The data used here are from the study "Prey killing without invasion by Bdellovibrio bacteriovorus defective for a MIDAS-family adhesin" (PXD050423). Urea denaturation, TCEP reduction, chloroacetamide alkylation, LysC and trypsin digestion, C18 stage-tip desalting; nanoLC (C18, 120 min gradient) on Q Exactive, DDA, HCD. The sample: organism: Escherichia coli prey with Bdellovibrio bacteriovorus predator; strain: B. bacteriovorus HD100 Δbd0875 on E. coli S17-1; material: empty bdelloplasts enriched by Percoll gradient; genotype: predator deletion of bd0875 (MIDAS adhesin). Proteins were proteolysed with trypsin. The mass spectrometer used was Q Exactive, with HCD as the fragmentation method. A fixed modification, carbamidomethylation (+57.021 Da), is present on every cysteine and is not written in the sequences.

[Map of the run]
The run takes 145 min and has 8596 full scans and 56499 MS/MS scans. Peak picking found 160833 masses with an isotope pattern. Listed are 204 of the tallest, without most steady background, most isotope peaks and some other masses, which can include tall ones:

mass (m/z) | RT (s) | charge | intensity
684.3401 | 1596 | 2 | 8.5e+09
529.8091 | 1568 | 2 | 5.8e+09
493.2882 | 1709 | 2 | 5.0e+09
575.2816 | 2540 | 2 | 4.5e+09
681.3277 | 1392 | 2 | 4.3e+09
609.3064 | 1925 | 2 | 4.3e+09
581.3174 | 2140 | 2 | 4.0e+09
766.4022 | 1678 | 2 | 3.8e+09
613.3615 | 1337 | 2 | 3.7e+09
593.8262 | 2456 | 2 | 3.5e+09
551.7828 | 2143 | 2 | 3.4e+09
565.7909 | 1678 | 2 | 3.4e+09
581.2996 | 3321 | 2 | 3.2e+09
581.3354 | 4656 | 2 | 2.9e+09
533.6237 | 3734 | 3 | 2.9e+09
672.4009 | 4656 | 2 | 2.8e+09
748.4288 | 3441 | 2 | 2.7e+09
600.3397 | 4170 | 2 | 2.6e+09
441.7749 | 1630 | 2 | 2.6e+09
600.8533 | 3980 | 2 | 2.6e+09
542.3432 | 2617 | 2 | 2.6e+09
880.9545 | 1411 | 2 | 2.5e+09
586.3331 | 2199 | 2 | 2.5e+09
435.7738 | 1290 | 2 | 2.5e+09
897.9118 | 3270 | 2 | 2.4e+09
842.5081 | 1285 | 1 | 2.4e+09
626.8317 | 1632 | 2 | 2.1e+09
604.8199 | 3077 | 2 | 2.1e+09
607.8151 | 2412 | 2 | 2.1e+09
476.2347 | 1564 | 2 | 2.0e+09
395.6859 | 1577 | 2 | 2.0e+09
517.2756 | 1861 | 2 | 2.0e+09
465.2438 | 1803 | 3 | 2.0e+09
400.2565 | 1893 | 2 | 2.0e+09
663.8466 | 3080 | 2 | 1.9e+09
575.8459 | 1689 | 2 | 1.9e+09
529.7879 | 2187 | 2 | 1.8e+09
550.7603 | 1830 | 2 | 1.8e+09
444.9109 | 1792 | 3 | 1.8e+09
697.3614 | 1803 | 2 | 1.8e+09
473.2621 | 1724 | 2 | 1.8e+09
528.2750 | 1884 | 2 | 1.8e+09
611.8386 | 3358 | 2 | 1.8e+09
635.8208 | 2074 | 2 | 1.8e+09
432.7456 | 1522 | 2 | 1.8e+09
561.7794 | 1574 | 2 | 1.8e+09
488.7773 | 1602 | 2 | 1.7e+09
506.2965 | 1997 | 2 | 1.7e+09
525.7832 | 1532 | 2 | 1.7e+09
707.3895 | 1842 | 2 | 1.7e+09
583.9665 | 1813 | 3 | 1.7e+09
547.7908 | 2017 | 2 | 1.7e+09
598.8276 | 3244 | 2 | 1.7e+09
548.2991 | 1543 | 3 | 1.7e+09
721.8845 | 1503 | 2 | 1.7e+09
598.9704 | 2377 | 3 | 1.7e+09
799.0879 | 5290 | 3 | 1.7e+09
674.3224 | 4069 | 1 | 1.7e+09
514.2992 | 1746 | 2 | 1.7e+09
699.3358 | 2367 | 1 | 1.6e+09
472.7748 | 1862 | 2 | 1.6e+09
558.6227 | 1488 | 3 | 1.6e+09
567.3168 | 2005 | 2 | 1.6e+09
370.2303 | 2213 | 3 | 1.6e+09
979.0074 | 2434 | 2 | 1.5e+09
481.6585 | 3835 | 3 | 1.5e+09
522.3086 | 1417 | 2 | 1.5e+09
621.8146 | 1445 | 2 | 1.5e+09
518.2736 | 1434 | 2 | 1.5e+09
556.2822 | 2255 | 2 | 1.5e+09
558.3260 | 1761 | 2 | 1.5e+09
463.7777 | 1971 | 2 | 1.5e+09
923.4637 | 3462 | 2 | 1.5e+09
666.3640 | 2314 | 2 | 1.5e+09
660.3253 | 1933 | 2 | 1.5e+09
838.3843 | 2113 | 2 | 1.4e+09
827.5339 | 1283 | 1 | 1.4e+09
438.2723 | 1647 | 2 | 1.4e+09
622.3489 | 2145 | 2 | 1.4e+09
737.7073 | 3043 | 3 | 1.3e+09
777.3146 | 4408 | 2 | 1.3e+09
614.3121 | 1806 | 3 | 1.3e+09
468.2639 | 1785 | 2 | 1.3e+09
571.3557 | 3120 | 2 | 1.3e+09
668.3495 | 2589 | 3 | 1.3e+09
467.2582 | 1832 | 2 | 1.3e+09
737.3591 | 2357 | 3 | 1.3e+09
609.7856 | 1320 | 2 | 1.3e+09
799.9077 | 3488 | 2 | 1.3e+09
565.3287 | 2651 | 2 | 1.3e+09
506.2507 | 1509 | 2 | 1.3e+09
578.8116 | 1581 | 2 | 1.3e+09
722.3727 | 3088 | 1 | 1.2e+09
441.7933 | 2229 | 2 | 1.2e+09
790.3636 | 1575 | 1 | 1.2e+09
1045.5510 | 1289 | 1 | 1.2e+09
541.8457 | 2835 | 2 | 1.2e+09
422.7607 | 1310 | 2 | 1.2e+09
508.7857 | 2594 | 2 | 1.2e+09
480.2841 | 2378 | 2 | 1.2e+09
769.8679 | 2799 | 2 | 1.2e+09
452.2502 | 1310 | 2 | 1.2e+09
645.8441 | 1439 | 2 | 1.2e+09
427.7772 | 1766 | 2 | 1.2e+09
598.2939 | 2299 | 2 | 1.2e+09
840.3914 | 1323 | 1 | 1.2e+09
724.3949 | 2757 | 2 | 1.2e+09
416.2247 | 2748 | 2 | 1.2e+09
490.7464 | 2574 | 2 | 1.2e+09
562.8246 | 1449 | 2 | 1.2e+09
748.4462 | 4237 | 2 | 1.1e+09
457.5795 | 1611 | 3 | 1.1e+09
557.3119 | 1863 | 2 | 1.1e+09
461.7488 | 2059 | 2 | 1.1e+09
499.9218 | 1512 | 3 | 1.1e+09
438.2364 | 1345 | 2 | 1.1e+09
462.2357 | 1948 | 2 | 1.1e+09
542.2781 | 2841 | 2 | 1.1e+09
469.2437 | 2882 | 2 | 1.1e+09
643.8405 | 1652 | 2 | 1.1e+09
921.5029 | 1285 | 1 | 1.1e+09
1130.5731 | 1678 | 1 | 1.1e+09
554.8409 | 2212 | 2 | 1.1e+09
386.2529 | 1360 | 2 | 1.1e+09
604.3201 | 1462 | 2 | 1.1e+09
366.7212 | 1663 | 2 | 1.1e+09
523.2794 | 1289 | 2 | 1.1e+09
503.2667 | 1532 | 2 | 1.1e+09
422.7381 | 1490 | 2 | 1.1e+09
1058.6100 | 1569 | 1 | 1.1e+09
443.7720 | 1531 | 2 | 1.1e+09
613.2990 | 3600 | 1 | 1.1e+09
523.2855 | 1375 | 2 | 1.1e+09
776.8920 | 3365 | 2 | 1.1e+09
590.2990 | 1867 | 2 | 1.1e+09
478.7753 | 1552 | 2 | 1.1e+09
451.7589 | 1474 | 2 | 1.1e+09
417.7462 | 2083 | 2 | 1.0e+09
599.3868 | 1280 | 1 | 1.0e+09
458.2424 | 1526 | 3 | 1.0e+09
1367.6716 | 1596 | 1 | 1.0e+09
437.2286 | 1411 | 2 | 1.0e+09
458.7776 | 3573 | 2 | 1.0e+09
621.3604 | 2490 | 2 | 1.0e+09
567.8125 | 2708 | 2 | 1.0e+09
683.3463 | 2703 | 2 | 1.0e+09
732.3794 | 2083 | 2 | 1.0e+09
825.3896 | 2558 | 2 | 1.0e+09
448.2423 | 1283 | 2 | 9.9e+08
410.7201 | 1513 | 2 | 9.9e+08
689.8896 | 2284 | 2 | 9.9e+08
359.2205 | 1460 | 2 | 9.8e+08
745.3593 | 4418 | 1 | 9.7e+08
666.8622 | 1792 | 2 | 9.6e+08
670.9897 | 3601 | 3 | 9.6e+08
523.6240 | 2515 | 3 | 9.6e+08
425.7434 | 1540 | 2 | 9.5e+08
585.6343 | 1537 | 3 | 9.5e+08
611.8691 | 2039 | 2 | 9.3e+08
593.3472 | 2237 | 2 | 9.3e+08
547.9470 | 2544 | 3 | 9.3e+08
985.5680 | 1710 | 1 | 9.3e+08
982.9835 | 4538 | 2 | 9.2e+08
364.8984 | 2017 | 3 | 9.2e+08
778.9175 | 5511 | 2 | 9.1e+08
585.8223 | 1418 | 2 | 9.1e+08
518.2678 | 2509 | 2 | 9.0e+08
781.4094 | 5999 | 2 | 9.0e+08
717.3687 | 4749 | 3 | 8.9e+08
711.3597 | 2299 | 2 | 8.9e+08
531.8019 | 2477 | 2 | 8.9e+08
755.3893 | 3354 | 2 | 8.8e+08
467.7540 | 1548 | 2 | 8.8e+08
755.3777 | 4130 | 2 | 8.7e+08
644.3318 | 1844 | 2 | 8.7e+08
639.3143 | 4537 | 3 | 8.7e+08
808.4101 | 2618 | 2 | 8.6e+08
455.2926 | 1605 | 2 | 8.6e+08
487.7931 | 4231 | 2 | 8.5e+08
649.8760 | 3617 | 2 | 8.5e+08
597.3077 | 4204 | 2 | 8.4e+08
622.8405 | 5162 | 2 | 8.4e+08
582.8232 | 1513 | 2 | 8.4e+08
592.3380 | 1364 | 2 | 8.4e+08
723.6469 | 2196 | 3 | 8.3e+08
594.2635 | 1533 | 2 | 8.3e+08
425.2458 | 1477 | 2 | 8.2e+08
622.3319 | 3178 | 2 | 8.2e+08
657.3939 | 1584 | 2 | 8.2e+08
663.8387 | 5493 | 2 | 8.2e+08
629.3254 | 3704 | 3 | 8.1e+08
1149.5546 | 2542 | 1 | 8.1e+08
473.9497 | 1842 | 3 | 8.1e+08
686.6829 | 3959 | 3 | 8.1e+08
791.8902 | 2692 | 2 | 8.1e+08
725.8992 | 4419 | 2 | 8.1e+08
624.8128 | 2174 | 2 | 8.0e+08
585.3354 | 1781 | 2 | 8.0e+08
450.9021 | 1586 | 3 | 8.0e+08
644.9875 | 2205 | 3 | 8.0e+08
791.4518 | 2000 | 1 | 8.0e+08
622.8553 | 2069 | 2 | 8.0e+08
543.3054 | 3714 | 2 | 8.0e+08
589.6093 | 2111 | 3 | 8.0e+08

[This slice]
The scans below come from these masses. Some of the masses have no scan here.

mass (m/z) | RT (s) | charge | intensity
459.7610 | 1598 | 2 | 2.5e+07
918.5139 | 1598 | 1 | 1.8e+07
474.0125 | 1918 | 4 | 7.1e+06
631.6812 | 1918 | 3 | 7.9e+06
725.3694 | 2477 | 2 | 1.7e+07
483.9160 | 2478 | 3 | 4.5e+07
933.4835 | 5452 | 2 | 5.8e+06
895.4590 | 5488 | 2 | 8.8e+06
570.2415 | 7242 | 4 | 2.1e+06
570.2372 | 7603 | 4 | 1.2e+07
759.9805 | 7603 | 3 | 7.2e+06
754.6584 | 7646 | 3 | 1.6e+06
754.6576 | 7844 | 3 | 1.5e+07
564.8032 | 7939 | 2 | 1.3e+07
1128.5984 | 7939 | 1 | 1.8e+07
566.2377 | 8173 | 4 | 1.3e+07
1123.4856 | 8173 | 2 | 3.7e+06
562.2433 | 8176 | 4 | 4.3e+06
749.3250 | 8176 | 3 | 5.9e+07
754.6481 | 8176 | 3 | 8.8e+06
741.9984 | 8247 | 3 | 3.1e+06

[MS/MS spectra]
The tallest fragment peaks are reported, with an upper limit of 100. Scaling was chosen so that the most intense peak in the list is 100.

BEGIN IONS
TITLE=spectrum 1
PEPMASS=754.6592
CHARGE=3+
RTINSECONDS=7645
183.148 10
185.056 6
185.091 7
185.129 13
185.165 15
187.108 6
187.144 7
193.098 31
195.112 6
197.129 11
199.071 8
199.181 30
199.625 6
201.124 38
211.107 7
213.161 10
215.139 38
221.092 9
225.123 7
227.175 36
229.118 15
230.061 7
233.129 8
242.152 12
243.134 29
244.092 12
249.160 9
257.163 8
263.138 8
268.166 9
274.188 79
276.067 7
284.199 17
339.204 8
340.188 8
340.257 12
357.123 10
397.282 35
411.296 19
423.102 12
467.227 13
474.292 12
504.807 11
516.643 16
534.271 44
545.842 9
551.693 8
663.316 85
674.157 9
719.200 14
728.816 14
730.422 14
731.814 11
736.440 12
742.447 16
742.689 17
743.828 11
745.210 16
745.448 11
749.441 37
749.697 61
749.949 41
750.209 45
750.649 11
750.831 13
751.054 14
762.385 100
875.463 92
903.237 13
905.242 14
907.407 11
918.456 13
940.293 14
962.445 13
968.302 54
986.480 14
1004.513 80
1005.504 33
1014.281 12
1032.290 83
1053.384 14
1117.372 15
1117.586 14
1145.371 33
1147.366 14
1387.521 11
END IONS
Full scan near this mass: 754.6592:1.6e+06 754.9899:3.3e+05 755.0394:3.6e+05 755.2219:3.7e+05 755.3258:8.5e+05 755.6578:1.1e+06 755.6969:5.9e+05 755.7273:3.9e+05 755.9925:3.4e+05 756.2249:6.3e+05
Proposed sequence: CDM[+15.9949]VDDEELLELVEMEVR + a sodium ion in place of a proton (+21.982 Da) (site open) (highly likely)
Assignments:
| m/z | ion |
|---|---|
| 274.188 | y2 |
| 534.271 | y4 |
| 663.316 | y5 |
| 762.385 | y6 |
| 875.463 | y7 |
| 1004.513 | y8 |
| 1117.586 | y9 |
| 276.067 | b2 |
| 423.102 | b3 |
| 903.237 | b7 |
| 1032.290 | b8 |
| 1145.371 | b9 |
| 1387.521 | b11 |
| 257.163 | y2-NH3 |
| 1014.281 | b8-H2O |

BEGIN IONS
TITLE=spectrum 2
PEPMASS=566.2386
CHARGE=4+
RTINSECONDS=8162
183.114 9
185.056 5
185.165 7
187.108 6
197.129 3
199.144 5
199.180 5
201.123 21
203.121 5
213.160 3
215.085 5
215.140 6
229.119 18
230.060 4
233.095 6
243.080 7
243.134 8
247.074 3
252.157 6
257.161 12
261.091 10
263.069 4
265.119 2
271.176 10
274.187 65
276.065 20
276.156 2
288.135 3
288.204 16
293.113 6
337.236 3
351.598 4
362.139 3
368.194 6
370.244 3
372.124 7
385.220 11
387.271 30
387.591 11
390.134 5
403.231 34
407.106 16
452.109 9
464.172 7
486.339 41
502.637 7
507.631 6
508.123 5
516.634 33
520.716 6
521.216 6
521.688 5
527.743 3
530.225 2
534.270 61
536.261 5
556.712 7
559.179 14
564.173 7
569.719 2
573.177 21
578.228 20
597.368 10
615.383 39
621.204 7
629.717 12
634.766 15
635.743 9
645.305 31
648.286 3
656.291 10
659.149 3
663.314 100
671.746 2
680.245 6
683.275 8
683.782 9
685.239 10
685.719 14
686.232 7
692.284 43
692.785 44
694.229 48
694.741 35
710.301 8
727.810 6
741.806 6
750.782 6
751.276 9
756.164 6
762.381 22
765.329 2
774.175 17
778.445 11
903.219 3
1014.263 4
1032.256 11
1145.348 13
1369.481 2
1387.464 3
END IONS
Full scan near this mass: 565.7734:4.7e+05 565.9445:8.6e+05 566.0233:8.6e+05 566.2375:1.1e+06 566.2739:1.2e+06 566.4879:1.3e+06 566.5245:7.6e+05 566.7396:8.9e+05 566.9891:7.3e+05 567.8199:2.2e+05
Same neutral mass as scan 1, in a different charge state, but 9 min later. A modification may sit on another residue here, which would move the fragments between the two sites. The peaks in common include that scan's b2, b7, b9, y2, y4, y5 and y6.
Proposed sequence: CDMVDDEELLELVEMEVR, carrying a calcium ion in place of two protons (+37.947 Da) at an undetermined site (highly likely)
Assignments:
| m/z | ion |
|---|---|
| 274.187 | y2 |
| 403.231 | y3 |
| 534.270 | y4 |
| 663.314 | y5 |
| 762.381 | y6 |
| 276.065 | b2 |
| 407.106 | b3 |
| 621.204 | b5 |
| 774.175 | b6 |
| 903.219 | b7 |
| 1032.256 | b8 |
| 1145.348 | b9 |
| 1387.464 | b11 |
| 257.161 | y2-NH3 |
| 385.220 | y3-H2O |
| 645.305 | y5-H2O |
| 756.164 | b6-H2O |
| 372.124 | internal EME-H2O |
| 390.134 | internal EME |

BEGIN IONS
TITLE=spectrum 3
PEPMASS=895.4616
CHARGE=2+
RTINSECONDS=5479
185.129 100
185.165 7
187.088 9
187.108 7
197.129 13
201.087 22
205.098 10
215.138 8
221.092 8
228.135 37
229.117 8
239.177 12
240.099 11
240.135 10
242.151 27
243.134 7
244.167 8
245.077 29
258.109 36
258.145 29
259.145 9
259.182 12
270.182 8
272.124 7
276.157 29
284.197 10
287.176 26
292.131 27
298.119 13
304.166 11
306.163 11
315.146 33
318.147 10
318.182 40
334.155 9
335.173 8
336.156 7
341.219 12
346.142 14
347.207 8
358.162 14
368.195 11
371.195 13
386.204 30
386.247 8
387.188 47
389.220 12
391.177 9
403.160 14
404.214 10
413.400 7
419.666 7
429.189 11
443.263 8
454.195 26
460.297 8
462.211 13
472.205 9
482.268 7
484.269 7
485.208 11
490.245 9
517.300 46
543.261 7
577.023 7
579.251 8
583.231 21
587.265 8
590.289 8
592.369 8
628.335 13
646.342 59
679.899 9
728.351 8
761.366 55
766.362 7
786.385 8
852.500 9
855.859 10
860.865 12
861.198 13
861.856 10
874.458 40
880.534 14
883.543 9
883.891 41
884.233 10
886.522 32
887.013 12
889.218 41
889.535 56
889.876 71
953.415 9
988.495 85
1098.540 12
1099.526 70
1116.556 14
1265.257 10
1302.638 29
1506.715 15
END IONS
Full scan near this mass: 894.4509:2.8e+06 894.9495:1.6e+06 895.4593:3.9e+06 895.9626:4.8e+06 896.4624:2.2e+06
Proposed sequence: LAVGFWQNLDELQEK (almost certain)
Assignments:
| m/z | ion |
|---|---|
| 276.157 | y2 |
| 404.214 | y3 |
| 517.300 | y4 |
| 646.342 | y5 |
| 761.366 | y6 |
| 874.458 | y7 |
| 988.495 | y8 |
| 1116.556 | y9 |
| 1302.638 | y10 |
| 1506.715 | y12 |
| 185.129 | b2 |
| 284.197 | b3 |
| 341.219 | b4 |
| 258.145 | y2-H2O |
| 386.204 | y3-H2O |
| 387.188 | y3-NH3 |
| 628.335 | y5-H2O |
| 1098.540 | y9-H2O |
| 1099.526 | y9-NH3 |
| 228.135 | internal AVG |
| 304.166 | internal VGF |
| 358.162 | internal LDE |
| 371.195 | internal ELQ |
| 391.177 | internal GFW |
| 429.189 | internal WQN |
| 462.211 | internal FWQ |
| 472.205 | internal NLDE |
| 490.245 | internal VGFW |

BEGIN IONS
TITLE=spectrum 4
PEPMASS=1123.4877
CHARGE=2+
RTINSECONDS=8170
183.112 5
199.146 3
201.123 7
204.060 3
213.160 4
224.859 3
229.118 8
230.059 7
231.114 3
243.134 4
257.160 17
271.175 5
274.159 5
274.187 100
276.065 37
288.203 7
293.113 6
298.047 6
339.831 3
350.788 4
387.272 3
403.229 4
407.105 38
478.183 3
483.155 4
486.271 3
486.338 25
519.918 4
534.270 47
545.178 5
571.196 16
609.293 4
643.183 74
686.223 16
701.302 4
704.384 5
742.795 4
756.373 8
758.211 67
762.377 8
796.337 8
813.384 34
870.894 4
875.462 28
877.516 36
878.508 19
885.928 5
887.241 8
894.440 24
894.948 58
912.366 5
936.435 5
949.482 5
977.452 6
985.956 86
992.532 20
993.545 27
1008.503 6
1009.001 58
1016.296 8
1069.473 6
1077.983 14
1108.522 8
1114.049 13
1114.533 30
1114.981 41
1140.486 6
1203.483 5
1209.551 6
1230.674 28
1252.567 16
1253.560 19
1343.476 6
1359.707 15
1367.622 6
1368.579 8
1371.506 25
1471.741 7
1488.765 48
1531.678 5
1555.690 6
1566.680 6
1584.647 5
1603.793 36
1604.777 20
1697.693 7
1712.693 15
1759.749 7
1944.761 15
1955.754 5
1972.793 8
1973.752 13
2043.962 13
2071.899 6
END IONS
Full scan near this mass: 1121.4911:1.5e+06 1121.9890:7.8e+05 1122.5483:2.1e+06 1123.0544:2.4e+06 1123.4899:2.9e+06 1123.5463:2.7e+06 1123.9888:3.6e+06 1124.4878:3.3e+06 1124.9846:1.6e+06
Relative to scan 1, the neutral mass is about 15.99 Da lighter. Recurring here: scan 1's b2, y2, y4, y6 and y7. Shifted by that mass: that scan's b3 to 407.105, b7 to 887.241, b8 to 1016.296, b11 to 1371.506.
Proposed sequence: CDMVDDEELLELVEMEVR and a sodium ion in place of a proton (+21.982 Da), position not fixed by the fragments (highly likely)
Assignments:
| m/z | ion |
|---|---|
| 274.187 | y2 |
| 403.229 | y3 |
| 534.270 | y4 |
| 762.377 | y6 |
| 875.462 | y7 |
| 1230.674 | y10 |
| 1359.707 | y11 |
| 1488.765 | y12 |
| 1603.793 | y13 |
| 870.894 | y14²⁺ |
| 985.956 | y16²⁺ |
| 276.065 | b2 |
| 407.105 | b3 |
| 643.183 | b5 |
| 758.211 | b6 |
| 887.241 | b7 |
| 1016.296 | b8 |
| 1371.506 | b11 |
| 1712.693 | b14 |
| 1972.793 | b16 |
| 257.160 | y2-NH3 |
| 1471.741 | y12-NH3 |
| 977.452 | y16-NH3²⁺ |
| 1114.981 | precursor-NH3²⁺ |
| 201.123 | internal VE-CO |
| 213.160 | internal LV |
| 229.118 | internal VE |
| 231.114 | internal MV |
| 243.134 | internal EL |
| 483.155 | internal DMVD[+21.9819] |

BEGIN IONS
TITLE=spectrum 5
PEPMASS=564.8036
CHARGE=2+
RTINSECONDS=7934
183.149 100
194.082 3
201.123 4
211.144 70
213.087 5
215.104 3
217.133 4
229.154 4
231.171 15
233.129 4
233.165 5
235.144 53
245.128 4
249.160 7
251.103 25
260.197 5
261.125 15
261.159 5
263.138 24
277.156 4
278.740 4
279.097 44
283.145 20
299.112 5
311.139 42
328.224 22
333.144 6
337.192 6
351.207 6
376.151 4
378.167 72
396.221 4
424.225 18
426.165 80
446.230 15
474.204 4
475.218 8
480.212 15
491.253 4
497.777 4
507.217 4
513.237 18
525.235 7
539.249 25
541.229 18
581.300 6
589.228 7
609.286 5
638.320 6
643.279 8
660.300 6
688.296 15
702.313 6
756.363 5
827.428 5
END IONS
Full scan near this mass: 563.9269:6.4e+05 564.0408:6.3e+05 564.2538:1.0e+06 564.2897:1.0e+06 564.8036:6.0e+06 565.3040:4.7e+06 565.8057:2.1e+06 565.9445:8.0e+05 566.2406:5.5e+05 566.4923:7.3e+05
Proposed sequence: YVDYFLPIV (almost certain)
Assignments:
| m/z | ion |
|---|---|
| 231.171 | y2 |
| 328.224 | y3 |
| 263.138 | b2 |
| 378.167 | b3 |
| 541.229 | b4 |
| 688.296 | b5 |
| 245.128 | b2-H2O |
| 235.144 | a2 |
| 513.237 | a4 |
| 660.300 | a5 |
| 424.225 | internal YFL |
| 426.165 | internal DYF |
| 525.235 | internal VDYF |
| 539.249 | internal DYFL |

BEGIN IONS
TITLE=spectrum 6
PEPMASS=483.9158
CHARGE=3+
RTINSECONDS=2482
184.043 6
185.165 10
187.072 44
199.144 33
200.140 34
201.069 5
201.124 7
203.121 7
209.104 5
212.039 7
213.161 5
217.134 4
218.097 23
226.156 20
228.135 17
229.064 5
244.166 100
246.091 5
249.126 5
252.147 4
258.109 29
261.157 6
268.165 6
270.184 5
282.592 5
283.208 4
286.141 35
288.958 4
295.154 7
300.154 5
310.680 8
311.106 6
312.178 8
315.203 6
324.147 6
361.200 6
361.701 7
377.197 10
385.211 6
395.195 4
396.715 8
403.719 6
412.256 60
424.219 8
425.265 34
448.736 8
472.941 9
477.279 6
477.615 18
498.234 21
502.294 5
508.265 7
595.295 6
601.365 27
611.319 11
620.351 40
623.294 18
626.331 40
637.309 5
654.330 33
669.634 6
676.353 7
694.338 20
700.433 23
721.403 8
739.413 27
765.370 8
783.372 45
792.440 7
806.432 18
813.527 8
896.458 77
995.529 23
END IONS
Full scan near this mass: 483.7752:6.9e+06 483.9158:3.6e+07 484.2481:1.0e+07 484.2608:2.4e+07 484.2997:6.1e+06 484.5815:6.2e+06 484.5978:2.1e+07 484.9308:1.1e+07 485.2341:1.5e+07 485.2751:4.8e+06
Proposed sequence: NMVADLWHAPAPK (almost certain)
Assignments:
| m/z | ion |
|---|---|
| 244.166 | y2 |
| 315.203 | y3 |
| 412.256 | y4 |
| 620.351 | y6 |
| 310.680 | y6²⁺ |
| 806.432 | y7 |
| 403.719 | y7²⁺ |
| 246.091 | b2 |
| 226.156 | y2-H2O |
| 229.064 | b2-NH3 |
| 218.097 | a2 |
| 286.141 | internal VAD |
| 300.154 | internal ADL |
| 377.197 | internal HAPA |
| 508.265 | internal LWHA |

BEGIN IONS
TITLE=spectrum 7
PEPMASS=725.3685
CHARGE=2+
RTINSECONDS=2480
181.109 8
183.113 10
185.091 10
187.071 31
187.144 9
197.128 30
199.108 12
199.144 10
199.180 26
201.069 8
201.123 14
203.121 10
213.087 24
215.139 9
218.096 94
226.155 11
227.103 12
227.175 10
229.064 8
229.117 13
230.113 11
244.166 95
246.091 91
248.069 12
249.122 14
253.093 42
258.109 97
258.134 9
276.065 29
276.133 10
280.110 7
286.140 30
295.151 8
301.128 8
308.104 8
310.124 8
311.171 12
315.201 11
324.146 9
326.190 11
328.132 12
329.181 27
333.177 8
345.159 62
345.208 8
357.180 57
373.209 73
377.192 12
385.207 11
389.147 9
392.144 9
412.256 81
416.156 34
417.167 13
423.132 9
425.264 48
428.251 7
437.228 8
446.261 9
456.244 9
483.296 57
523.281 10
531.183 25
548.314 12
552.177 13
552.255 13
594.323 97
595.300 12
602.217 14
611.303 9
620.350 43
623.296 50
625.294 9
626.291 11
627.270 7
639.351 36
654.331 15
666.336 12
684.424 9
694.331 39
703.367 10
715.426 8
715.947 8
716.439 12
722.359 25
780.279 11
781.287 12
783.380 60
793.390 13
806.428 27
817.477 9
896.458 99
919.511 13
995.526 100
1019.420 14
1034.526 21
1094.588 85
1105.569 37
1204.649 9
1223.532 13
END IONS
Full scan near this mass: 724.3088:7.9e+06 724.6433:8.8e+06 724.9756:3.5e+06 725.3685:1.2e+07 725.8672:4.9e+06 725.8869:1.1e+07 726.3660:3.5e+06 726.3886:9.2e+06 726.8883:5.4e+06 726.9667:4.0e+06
Same neutral mass as scan 6, in a different charge state and at about the same time. The peaks in common include that scan's b2, y2, y3, y4, y6 and y7.
Proposed sequence: NMVADLWHAPAPK (almost certain)
Assignments:
| m/z | ion |
|---|---|
| 244.166 | y2 |
| 315.201 | y3 |
| 412.256 | y4 |
| 483.296 | y5 |
| 620.350 | y6 |
| 806.428 | y7 |
| 919.511 | y8 |
| 1034.526 | y9 |
| 1105.569 | y10 |
| 1204.649 | y11 |
| 246.091 | b2 |
| 345.159 | b3 |
| 226.155 | y2-H2O |
| 594.323 | y11-NH3²⁺ |
| 229.064 | b2-NH3 |
| 328.132 | b3-NH3 |
| 626.291 | b6-H2O |
| 627.270 | b6-NH3 |
| 218.096 | a2 |
| 286.140 | internal VAD |
| 377.192 | internal HAPA |
| 437.228 | internal LWH |
| 552.255 | internal DLWH |

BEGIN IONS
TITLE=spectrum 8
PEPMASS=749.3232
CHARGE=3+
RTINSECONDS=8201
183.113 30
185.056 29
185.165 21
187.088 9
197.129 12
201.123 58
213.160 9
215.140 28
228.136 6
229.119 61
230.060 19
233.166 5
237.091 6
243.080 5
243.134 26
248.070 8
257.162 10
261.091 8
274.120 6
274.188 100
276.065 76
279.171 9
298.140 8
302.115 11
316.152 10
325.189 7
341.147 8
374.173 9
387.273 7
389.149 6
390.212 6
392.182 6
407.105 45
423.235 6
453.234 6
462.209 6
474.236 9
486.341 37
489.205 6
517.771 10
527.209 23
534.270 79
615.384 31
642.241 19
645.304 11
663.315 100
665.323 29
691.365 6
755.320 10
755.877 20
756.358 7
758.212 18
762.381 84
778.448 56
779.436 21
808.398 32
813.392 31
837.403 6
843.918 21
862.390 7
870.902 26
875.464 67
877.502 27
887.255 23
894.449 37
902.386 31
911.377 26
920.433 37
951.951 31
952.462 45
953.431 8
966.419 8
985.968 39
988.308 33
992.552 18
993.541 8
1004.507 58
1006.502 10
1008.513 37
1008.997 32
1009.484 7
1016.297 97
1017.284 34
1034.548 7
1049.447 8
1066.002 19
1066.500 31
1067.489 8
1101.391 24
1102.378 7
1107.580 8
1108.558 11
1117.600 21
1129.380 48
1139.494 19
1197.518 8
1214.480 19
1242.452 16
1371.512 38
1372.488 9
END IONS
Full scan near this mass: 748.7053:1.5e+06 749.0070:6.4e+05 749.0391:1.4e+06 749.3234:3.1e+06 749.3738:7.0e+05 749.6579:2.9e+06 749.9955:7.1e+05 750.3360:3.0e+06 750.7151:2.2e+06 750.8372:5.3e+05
The same neutral mass as scan 4, in a different charge state. A modification may sit on another residue here, which would move the fragments between the two sites. The peaks in common include that scan's b8, b11, y2, y4, y6, y7, y14²⁺ and y16²⁺.
Proposed sequence: CDMVDDEELLELVEMEVR and a sodium ion in place of a proton (+21.982 Da), position not fixed by the fragments (highly likely)
Assignments:
| m/z | ion |
|---|---|
| 274.188 | y2 |
| 534.270 | y4 |
| 663.315 | y5 |
| 762.381 | y6 |
| 875.464 | y7 |
| 1004.507 | y8 |
| 1117.600 | y9 |
| 755.877 | y12²⁺ |
| 813.392 | y13²⁺ |
| 870.902 | y14²⁺ |
| 920.433 | y15²⁺ |
| 985.968 | y16²⁺ |
| 276.065 | b2 |
| 407.105 | b3 |
| 1016.297 | b8 |
| 1129.380 | b9 |
| 1242.452 | b10 |
| 1371.512 | b11 |
| 257.162 | y2-NH3 |
| 645.304 | y5-H2O |
| 862.390 | y14-NH3²⁺ |
| 248.070 | a2 |
| 1101.391 | a9 |
| 185.165 | internal LV-CO |
| 201.123 | internal VE-CO |
| 213.160 | internal LV |
| 215.140 | internal LE-CO |
| 229.119 | internal VE |
| 243.080 | internal EM-H2O |
| 243.134 | internal LE |
| 261.091 | internal EM |
| 489.205 | internal VEME |

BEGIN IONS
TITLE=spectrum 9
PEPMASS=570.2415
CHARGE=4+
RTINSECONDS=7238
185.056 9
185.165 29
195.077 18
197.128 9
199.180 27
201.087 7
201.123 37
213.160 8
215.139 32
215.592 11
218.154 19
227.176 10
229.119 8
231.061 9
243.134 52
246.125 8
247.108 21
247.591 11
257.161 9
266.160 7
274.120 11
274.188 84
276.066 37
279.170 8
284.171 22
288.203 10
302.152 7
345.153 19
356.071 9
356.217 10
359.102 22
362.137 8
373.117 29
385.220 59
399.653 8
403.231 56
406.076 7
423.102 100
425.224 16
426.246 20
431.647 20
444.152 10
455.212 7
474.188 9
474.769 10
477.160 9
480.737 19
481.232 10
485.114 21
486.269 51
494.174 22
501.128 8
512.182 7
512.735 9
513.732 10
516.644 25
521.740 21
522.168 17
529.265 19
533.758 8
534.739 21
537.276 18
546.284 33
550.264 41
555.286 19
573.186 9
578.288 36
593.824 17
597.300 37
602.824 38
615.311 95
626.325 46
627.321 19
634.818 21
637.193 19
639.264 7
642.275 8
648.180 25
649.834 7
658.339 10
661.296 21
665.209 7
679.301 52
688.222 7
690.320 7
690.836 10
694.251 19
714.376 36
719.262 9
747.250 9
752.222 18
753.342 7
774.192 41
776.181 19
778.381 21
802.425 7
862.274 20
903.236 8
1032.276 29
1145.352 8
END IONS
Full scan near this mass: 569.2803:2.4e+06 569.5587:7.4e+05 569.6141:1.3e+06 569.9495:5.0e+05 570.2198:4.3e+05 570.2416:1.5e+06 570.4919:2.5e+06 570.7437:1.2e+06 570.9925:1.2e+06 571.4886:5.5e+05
Relative to scan 1, this peptide measures about 15.98 Da heavier. Shared peaks include scan 1's b2, b7, b8, b9 and y2. Shifted by that mass: scan 1's y4 to 550.264, y5 to 679.301, y6 to 778.381.
Proposed sequence: CDMVDDEELLELVEM[+15.9949]EVR + a potassium ion in place of a proton (+37.956 Da) (site open) (highly likely)
Assignments:
| m/z | ion |
|---|---|
| 274.188 | y2 |
| 403.231 | y3 |
| 550.264 | y4 |
| 679.301 | y5 |
| 778.381 | y6 |
| 276.066 | b2 |
| 774.192 | b6 |
| 903.236 | b7 |
| 1032.276 | b8 |
| 1145.352 | b9 |
| 257.161 | y2-NH3 |
| 385.220 | y3-H2O |
| 486.269 | y4-CH4SO |
| 615.311 | y5-CH4SO |
| 661.296 | y5-H2O |
| 714.376 | y6-CH4SO |
| 356.217 | internal ELL |

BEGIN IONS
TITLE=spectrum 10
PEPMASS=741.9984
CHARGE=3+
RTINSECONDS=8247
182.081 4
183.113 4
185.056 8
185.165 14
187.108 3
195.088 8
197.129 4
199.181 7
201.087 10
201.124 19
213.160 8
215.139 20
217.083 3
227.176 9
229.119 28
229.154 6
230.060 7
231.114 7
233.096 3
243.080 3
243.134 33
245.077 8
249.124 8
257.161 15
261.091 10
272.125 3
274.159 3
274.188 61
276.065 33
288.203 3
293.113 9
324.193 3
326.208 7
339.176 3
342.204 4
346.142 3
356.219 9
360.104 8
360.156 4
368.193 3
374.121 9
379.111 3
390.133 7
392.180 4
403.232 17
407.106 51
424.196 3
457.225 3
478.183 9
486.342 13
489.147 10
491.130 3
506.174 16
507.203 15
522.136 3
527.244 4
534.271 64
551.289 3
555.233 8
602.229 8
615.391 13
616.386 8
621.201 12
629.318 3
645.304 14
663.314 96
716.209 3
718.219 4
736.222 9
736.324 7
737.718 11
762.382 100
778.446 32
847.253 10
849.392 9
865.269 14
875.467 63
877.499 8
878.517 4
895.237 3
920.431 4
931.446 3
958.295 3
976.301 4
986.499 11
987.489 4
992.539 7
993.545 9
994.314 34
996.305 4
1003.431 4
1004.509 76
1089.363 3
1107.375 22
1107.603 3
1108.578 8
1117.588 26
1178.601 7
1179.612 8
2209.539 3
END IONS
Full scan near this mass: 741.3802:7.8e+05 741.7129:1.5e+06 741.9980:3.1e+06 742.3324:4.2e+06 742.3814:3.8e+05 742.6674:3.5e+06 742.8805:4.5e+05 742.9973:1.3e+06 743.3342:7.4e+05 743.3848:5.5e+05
Compared with scan 8, the neutral mass is about 21.97 Da lighter. The peaks in common include that scan's b3, y2, y4, y5, y6, y7, y8 and y9. Shifted by that mass: that scan's b8 to 994.314.
Proposed sequence: CDMVDDEELLELVEMEVR (almost certain)
Assignments:
| m/z | ion |
|---|---|
| 274.188 | y2 |
| 403.232 | y3 |
| 534.271 | y4 |
| 663.314 | y5 |
| 762.382 | y6 |
| 875.467 | y7 |
| 1004.509 | y8 |
| 1117.588 | y9 |
| 276.065 | b2 |
| 407.106 | b3 |
| 506.174 | b4 |
| 621.201 | b5 |
| 736.222 | b6 |
| 865.269 | b7 |
| 994.314 | b8 |
| 257.161 | y2-NH3 |
| 645.304 | y5-H2O |
| 986.499 | y8-H2O |
| 987.489 | y8-NH3 |
| 718.219 | b6-H2O |
| 847.253 | b7-H2O |
| 976.301 | b8-H2O |
| 379.111 | a3 |
| 478.183 | a4 |
| 736.324 | precursor-NH3³⁺ |
| 185.165 | internal LV-CO |
| 199.181 | internal LL-CO |
| 201.124 | internal VE-CO |
| 213.160 | internal LV |
| 215.139 | internal EL-CO |
| 217.083 | internal DE-CO |
| 227.176 | internal LL |
| 229.119 | internal VE |
| 231.114 | internal MV |
| 233.096 | internal EM-CO |
| 243.080 | internal EM-H2O |
| 243.134 | internal EL |
| 245.077 | internal DE |
| 261.091 | internal EM |
| 324.193 | internal ELV-H2O |
| 342.204 | internal ELV |
| 346.142 | internal DMV |
| 356.219 | internal ELL |
| 360.104 | internal DDE |
| 360.156 | internal VEM |
| 374.121 | internal DEE |
| 390.133 | internal EME |
| 489.147 | internal DDEE |

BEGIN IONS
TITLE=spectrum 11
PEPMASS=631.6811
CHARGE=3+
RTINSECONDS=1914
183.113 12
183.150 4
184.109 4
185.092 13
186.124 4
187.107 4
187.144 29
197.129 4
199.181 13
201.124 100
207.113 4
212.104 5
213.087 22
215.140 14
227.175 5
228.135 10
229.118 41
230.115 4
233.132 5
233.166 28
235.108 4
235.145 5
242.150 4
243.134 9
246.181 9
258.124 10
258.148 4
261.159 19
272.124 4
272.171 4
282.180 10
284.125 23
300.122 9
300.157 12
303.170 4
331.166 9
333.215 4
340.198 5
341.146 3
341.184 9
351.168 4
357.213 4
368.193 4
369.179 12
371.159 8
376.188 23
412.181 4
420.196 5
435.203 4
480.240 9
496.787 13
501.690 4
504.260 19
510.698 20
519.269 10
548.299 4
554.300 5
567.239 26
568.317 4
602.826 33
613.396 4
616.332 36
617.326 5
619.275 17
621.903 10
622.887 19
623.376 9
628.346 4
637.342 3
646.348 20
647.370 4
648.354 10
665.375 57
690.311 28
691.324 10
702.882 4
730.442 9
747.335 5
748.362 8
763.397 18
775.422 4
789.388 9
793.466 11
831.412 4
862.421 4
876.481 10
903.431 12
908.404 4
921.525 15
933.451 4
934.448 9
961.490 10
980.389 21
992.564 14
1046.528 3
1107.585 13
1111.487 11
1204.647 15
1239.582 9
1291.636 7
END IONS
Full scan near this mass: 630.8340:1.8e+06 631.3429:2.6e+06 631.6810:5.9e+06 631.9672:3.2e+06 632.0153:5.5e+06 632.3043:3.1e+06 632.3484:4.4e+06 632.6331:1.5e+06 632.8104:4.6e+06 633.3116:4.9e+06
Proposed sequence: DIFLLSPDAGAKPGHQVK (almost certain)
Assignments:
| m/z | ion |
|---|---|
| 246.181 | y2 |
| 568.317 | y5 |
| 665.375 | y6 |
| 793.466 | y7 |
| 921.525 | y9 |
| 992.564 | y10 |
| 496.787 | y10²⁺ |
| 1107.585 | y11 |
| 554.300 | y11²⁺ |
| 1204.647 | y12 |
| 602.826 | y12²⁺ |
| 646.348 | y13²⁺ |
| 702.882 | y14²⁺ |
| 229.118 | b2 |
| 376.188 | b3 |
| 357.213 | y3-NH3 |
| 648.354 | y6-NH3 |
| 637.342 | y13-H2O²⁺ |
| 201.124 | a2 |
| 284.125 | internal PDA |
| 300.122 | internal SPD |
| 341.146 | internal PDAG |
| 371.159 | internal SPDA |
| 412.181 | internal PDAGA |
| 420.196 | internal PGHQ |
| 519.269 | internal PGHQV |

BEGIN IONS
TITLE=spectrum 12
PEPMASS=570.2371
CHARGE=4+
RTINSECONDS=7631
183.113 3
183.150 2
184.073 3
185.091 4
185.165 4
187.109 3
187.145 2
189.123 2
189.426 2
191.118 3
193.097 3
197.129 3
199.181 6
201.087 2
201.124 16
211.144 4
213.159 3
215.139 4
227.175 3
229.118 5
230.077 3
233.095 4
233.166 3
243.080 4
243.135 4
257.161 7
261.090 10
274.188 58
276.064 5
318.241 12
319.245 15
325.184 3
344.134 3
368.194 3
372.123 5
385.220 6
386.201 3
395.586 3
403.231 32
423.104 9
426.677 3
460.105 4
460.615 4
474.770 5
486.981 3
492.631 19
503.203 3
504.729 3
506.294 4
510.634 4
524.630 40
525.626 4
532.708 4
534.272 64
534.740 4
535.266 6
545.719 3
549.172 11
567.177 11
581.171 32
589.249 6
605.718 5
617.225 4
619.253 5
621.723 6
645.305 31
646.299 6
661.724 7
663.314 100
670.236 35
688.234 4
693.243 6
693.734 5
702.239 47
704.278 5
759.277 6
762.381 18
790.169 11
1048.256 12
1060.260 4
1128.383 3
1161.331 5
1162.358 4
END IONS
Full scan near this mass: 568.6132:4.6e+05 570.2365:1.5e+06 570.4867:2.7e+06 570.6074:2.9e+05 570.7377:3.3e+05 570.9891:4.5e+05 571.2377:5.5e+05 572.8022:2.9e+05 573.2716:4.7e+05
Compared with scan 2, this peptide measures about 15.99 Da heavier. Recurring here: scan 2's b2, y2, y3, y4, y5 and y6. Moved by the same mass: that scan's b3 to 423.104, b6 to 790.169, b8 to 1048.256, b9 to 1161.331.
Proposed sequence: CDM[+15.9949]VDDEELLELVEMEVR + a calcium ion in place of two protons (+37.947 Da) (site open) (highly likely)
Assignments:
| m/z | ion |
|---|---|
| 274.188 | y2 |
| 403.231 | y3 |
| 534.272 | y4 |
| 663.314 | y5 |
| 762.381 | y6 |
| 276.064 | b2 |
| 423.104 | b3 |
| 790.169 | b6 |
| 1048.256 | b8 |
| 1161.331 | b9 |
| 257.161 | y2-NH3 |
| 385.220 | y3-H2O |
| 386.201 | y3-NH3 |
| 645.305 | y5-H2O |
| 185.165 | internal LV-CO |
| 199.181 | internal LL-CO |
| 201.124 | internal VE-CO |
| 213.159 | internal LV |
| 215.139 | internal EL-CO |
| 227.175 | internal LL |
| 229.118 | internal VE |
| 233.095 | internal EM-CO |
| 243.080 | internal EM-H2O |
| 243.135 | internal EL |
| 261.090 | internal EM |

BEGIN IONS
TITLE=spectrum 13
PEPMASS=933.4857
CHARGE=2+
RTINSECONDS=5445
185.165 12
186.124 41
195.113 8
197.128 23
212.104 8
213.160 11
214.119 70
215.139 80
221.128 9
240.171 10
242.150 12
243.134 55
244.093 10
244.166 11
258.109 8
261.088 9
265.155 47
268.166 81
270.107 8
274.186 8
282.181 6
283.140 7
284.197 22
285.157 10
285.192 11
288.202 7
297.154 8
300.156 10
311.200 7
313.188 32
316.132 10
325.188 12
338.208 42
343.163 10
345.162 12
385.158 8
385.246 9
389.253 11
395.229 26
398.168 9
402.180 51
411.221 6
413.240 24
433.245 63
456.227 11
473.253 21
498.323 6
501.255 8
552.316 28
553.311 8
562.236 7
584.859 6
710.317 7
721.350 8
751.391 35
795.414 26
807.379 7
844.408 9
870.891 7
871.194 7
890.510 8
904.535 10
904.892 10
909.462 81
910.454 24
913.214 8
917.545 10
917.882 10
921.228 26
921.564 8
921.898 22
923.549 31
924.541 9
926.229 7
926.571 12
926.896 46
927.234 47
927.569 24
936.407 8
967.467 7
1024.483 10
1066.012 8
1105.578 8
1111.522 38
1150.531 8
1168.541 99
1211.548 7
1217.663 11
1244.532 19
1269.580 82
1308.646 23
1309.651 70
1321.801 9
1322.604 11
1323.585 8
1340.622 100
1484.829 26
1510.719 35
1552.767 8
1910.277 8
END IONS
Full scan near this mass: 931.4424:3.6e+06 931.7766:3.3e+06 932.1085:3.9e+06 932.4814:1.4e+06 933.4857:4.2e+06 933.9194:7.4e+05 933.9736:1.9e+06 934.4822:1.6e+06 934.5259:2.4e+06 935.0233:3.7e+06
Proposed sequence: ELLGLATGSDNGWYTLR (highly likely)
Assignments:
| m/z | ion |
|---|---|
| 288.202 | y2 |
| 389.253 | y3 |
| 552.316 | y4 |
| 795.414 | y6 |
| 909.462 | y7 |
| 1024.483 | y8 |
| 1111.522 | y9 |
| 1168.541 | y10 |
| 1269.580 | y11 |
| 1340.622 | y12 |
| 1510.719 | y14 |
| 243.134 | b2 |
| 413.240 | b4 |
| 1150.531 | y10-H2O |
| 1322.604 | y12-H2O |
| 1323.585 | y12-NH3 |
| 338.208 | b3-H2O |
| 395.229 | b4-H2O |
| 215.139 | a2 |
| 385.246 | a4 |
| 242.150 | internal GLA |
| 284.197 | internal LLG |

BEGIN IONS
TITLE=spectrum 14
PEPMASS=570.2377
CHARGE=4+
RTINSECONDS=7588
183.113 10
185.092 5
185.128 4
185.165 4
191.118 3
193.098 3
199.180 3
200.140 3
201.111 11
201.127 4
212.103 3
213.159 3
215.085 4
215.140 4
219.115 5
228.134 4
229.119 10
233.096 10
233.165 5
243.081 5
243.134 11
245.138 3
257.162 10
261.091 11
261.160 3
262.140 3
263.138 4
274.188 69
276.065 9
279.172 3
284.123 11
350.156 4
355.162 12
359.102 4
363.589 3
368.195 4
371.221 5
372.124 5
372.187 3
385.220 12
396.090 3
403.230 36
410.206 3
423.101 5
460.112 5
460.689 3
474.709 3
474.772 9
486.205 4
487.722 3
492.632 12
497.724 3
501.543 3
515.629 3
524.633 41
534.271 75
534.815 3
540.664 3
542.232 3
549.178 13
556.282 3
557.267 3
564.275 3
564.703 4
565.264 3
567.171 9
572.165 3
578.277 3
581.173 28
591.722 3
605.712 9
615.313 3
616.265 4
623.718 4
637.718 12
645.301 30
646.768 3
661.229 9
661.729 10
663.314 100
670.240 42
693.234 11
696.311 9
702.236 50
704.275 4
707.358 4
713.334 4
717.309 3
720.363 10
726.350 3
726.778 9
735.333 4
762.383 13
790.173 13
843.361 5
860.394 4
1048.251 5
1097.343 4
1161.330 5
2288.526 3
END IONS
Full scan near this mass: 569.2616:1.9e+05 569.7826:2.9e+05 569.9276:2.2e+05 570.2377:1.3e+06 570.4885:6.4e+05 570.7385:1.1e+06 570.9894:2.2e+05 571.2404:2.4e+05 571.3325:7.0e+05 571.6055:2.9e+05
Same precursor as scan 12. The peaks in common include scan 12's b6, b8, b9, y2, y3, y4, y5 and y6.
Proposed sequence: CDM[+15.9949]VDDEELLELVEMEVR plus a calcium ion in place of two protons (+37.947 Da), site not determined (highly likely)
Assignments:
| m/z | ion |
|---|---|
| 274.188 | y2 |
| 403.230 | y3 |
| 534.271 | y4 |
| 663.314 | y5 |
| 762.383 | y6 |
| 276.065 | b2 |
| 423.101 | b3 |
| 790.173 | b6 |
| 1048.251 | b8 |
| 1161.330 | b9 |
| 257.162 | y2-NH3 |
| 385.220 | y3-H2O |
| 645.301 | y5-H2O |
| 359.102 | b3-CH4SO |
| 1097.343 | b9-CH4SO |

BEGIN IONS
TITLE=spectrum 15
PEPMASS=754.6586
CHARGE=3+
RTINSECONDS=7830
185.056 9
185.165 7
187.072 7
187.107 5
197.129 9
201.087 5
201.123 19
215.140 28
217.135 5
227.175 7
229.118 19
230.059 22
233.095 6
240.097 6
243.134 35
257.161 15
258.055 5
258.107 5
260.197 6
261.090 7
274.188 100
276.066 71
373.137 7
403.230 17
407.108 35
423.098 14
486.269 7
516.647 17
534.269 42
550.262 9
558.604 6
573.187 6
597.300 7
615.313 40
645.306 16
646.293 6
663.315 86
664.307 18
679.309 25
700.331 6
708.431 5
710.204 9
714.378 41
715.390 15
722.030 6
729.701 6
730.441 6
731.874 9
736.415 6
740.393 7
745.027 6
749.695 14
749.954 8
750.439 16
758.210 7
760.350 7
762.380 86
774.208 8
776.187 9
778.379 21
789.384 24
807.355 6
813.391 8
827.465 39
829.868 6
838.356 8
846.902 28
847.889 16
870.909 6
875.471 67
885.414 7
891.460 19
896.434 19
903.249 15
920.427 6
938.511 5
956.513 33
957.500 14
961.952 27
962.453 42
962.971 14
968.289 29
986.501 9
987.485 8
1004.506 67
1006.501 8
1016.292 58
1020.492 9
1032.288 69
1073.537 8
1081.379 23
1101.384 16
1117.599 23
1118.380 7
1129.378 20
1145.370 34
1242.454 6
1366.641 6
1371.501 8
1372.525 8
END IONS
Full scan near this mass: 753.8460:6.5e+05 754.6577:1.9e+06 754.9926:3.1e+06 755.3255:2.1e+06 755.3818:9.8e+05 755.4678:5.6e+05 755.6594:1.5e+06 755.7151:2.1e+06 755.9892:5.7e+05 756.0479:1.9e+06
The same precursor as scan 1, but 3 min later. A modification may sit on another residue here, which would move the fragments between the two sites. Shared peaks include that scan's b9, y2, y4, y5, y6, y7, y8 and y9.
Proposed sequence: CDM[+15.9949]VDDEELLELVEMEVR, carrying a sodium ion in place of a proton (+21.982 Da) at an undetermined site (highly likely)
Assignments:
| m/z | ion |
|---|---|
| 274.188 | y2 |
| 403.230 | y3 |
| 534.269 | y4 |
| 663.315 | y5 |
| 762.380 | y6 |
| 875.471 | y7 |
| 1004.506 | y8 |
| 1117.599 | y9 |
| 813.391 | y13²⁺ |
| 870.909 | y14²⁺ |
| 920.427 | y15²⁺ |
| 276.066 | b2 |
| 423.098 | b3 |
| 774.208 | b6 |
| 903.249 | b7 |
| 1032.288 | b8 |
| 1145.370 | b9 |
| 257.161 | y2-NH3 |
| 645.306 | y5-H2O |
| 646.293 | y5-NH3 |
| 986.501 | y8-H2O |
| 987.485 | y8-NH3 |
| 258.055 | b2-H2O |
| 710.204 | b6-CH4SO |
| 968.289 | b8-CH4SO |
| 1081.379 | b9-CH4SO |
| 201.123 | internal VE-CO |
| 215.140 | internal EL-CO |
| 227.175 | internal LL |
| 229.118 | internal VE |
| 233.095 | internal EM-CO |
| 243.134 | internal EL |
| 261.090 | internal EM |

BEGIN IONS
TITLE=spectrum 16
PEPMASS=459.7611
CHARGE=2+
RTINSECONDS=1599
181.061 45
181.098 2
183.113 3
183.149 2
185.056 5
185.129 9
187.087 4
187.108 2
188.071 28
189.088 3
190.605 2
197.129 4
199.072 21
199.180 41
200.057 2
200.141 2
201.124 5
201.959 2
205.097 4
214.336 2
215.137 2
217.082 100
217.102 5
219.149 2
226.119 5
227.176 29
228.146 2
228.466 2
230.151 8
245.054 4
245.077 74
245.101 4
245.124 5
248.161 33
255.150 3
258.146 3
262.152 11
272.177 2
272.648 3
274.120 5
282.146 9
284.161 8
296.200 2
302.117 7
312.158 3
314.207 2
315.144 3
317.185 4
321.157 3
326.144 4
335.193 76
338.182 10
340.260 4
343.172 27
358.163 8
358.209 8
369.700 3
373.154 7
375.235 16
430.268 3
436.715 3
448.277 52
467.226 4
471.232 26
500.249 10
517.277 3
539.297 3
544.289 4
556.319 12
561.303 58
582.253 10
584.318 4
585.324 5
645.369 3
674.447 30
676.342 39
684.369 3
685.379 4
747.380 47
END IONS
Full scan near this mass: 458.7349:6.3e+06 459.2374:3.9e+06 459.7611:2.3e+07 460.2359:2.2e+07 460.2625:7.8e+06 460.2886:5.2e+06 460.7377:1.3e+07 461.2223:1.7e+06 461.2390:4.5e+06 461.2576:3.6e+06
Proposed sequence: DELIISTK (almost certain)
Assignments:
| m/z | ion |
|---|---|
| 248.161 | y2 |
| 335.193 | y3 |
| 448.277 | y4 |
| 674.447 | y6 |
| 245.077 | b2 |
| 358.163 | b3 |
| 230.151 | y2-H2O |
| 317.185 | y3-H2O |
| 430.268 | y4-H2O |
| 272.177 | y5-H2O²⁺ |
| 217.082 | a2 |
| 314.207 | internal IIS |
| 340.260 | internal LII |

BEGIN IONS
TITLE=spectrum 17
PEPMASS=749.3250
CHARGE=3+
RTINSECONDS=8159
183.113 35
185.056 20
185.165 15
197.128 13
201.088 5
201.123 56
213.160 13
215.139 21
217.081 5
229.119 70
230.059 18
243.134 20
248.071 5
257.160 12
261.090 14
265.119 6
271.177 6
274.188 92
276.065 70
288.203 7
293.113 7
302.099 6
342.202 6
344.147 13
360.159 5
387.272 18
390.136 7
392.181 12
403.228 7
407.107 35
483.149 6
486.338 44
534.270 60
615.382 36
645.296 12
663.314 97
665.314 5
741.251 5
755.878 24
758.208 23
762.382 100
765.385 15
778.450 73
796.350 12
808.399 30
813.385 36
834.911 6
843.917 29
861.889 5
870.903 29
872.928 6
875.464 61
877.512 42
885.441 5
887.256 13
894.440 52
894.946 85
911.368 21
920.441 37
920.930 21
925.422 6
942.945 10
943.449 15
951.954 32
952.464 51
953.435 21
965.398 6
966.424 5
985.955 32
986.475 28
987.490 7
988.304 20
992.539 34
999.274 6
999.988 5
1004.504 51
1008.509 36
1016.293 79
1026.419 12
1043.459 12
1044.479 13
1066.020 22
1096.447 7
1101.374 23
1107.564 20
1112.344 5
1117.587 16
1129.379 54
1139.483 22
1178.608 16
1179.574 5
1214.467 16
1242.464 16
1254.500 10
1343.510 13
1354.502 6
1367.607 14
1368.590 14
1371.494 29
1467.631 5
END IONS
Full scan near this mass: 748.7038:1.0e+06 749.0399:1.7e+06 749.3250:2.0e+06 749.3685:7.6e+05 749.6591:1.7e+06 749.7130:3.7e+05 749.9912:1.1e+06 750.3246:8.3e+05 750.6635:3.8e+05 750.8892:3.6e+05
Same precursor as scan 8. A modification may sit on another residue here, which would move the fragments between the two sites. Shared peaks include scan 8's y7, y8, y9, y12²⁺, y13²⁺, y14²⁺, y15²⁺ and y16²⁺.
Proposed sequence: CDMVDDEELLELVEMEVR plus a sodium ion in place of a proton (+21.982 Da), site not determined (highly likely)
Assignments:
| m/z | ion |
|---|---|
| 274.188 | y2 |
| 403.228 | y3 |
| 534.270 | y4 |
| 663.314 | y5 |
| 762.382 | y6 |
| 875.464 | y7 |
| 1004.504 | y8 |
| 1117.587 | y9 |
| 755.878 | y12²⁺ |
| 813.385 | y13²⁺ |
| 870.903 | y14²⁺ |
| 920.441 | y15²⁺ |
| 985.955 | y16²⁺ |
| 1043.459 | y17²⁺ |
| 276.065 | b2 |
| 407.107 | b3 |
| 887.256 | b7 |
| 1016.293 | b8 |
| 1129.379 | b9 |
| 1242.464 | b10 |
| 1371.494 | b11 |
| 257.160 | y2-NH3 |
| 645.296 | y5-H2O |
| 987.490 | y8-NH3 |
| 861.889 | y14-H2O²⁺ |
| 248.071 | a2 |
| 988.304 | a8 |
| 1214.467 | a10 |
| 1343.510 | a11 |
| 185.165 | internal LV-CO |
| 201.123 | internal VE-CO |
| 213.160 | internal LV |
| 215.139 | internal EL-CO |
| 229.119 | internal VE |
| 243.134 | internal EL |
| 261.090 | internal EM |
| 342.202 | internal ELV |
| 360.159 | internal VEM |
| 390.136 | internal EME |

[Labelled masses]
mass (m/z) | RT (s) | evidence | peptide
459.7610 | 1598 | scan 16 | DELIISTK
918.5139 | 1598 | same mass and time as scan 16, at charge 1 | DELIISTK
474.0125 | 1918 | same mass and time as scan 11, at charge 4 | DIFLLSPDAGAKPGHQVK
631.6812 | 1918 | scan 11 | DIFLLSPDAGAKPGHQVK
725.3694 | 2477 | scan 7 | NMVADLWHAPAPK
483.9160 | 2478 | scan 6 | NMVADLWHAPAPK
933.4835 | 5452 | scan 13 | ELLGLATGSDNGWYTLR
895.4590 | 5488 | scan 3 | LAVGFWQNLDELQEK
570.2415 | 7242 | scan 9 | CDMVDDEELLELVEM[+15.9949]EVR with a potassium ion in place of a proton (+37.956 Da) (unlocalised)
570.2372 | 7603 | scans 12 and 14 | CDM[+15.9949]VDDEELLELVEMEVR with a calcium ion in place of two protons (+37.947 Da); the site is not settled
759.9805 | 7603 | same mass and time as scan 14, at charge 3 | CDM[+15.9949]VDDEELLELVEMEVR + a calcium ion in place of two protons (+37.947 Da) (site open)
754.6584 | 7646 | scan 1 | CDM[+15.9949]VDDEELLELVEMEVR with a sodium ion in place of a proton (+21.982 Da) (unlocalised)
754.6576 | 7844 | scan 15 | CDM[+15.9949]VDDEELLELVEMEVR, carrying a sodium ion in place of a proton (+21.982 Da) at an undetermined site
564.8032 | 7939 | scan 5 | YVDYFLPIV
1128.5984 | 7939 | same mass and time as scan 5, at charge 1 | YVDYFLPIV
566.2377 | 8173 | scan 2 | CDMVDDEELLELVEMEVR + a calcium ion in place of two protons (+37.947 Da) (site open)
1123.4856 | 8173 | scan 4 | CDMVDDEELLELVEMEVR + a sodium ion in place of a proton (+21.982 Da) (site open)
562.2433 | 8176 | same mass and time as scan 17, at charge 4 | CDMVDDEELLELVEMEVR, carrying a sodium ion in place of a proton (+21.982 Da) at an undetermined site
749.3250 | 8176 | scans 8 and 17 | CDMVDDEELLELVEMEVR + a sodium ion in place of a proton (+21.982 Da) (site open)
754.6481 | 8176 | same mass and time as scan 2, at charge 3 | CDMVDDEELLELVEMEVR and a calcium ion in place of two protons (+37.947 Da), position not fixed by the fragments
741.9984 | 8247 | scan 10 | CDMVDDEELLELVEMEVR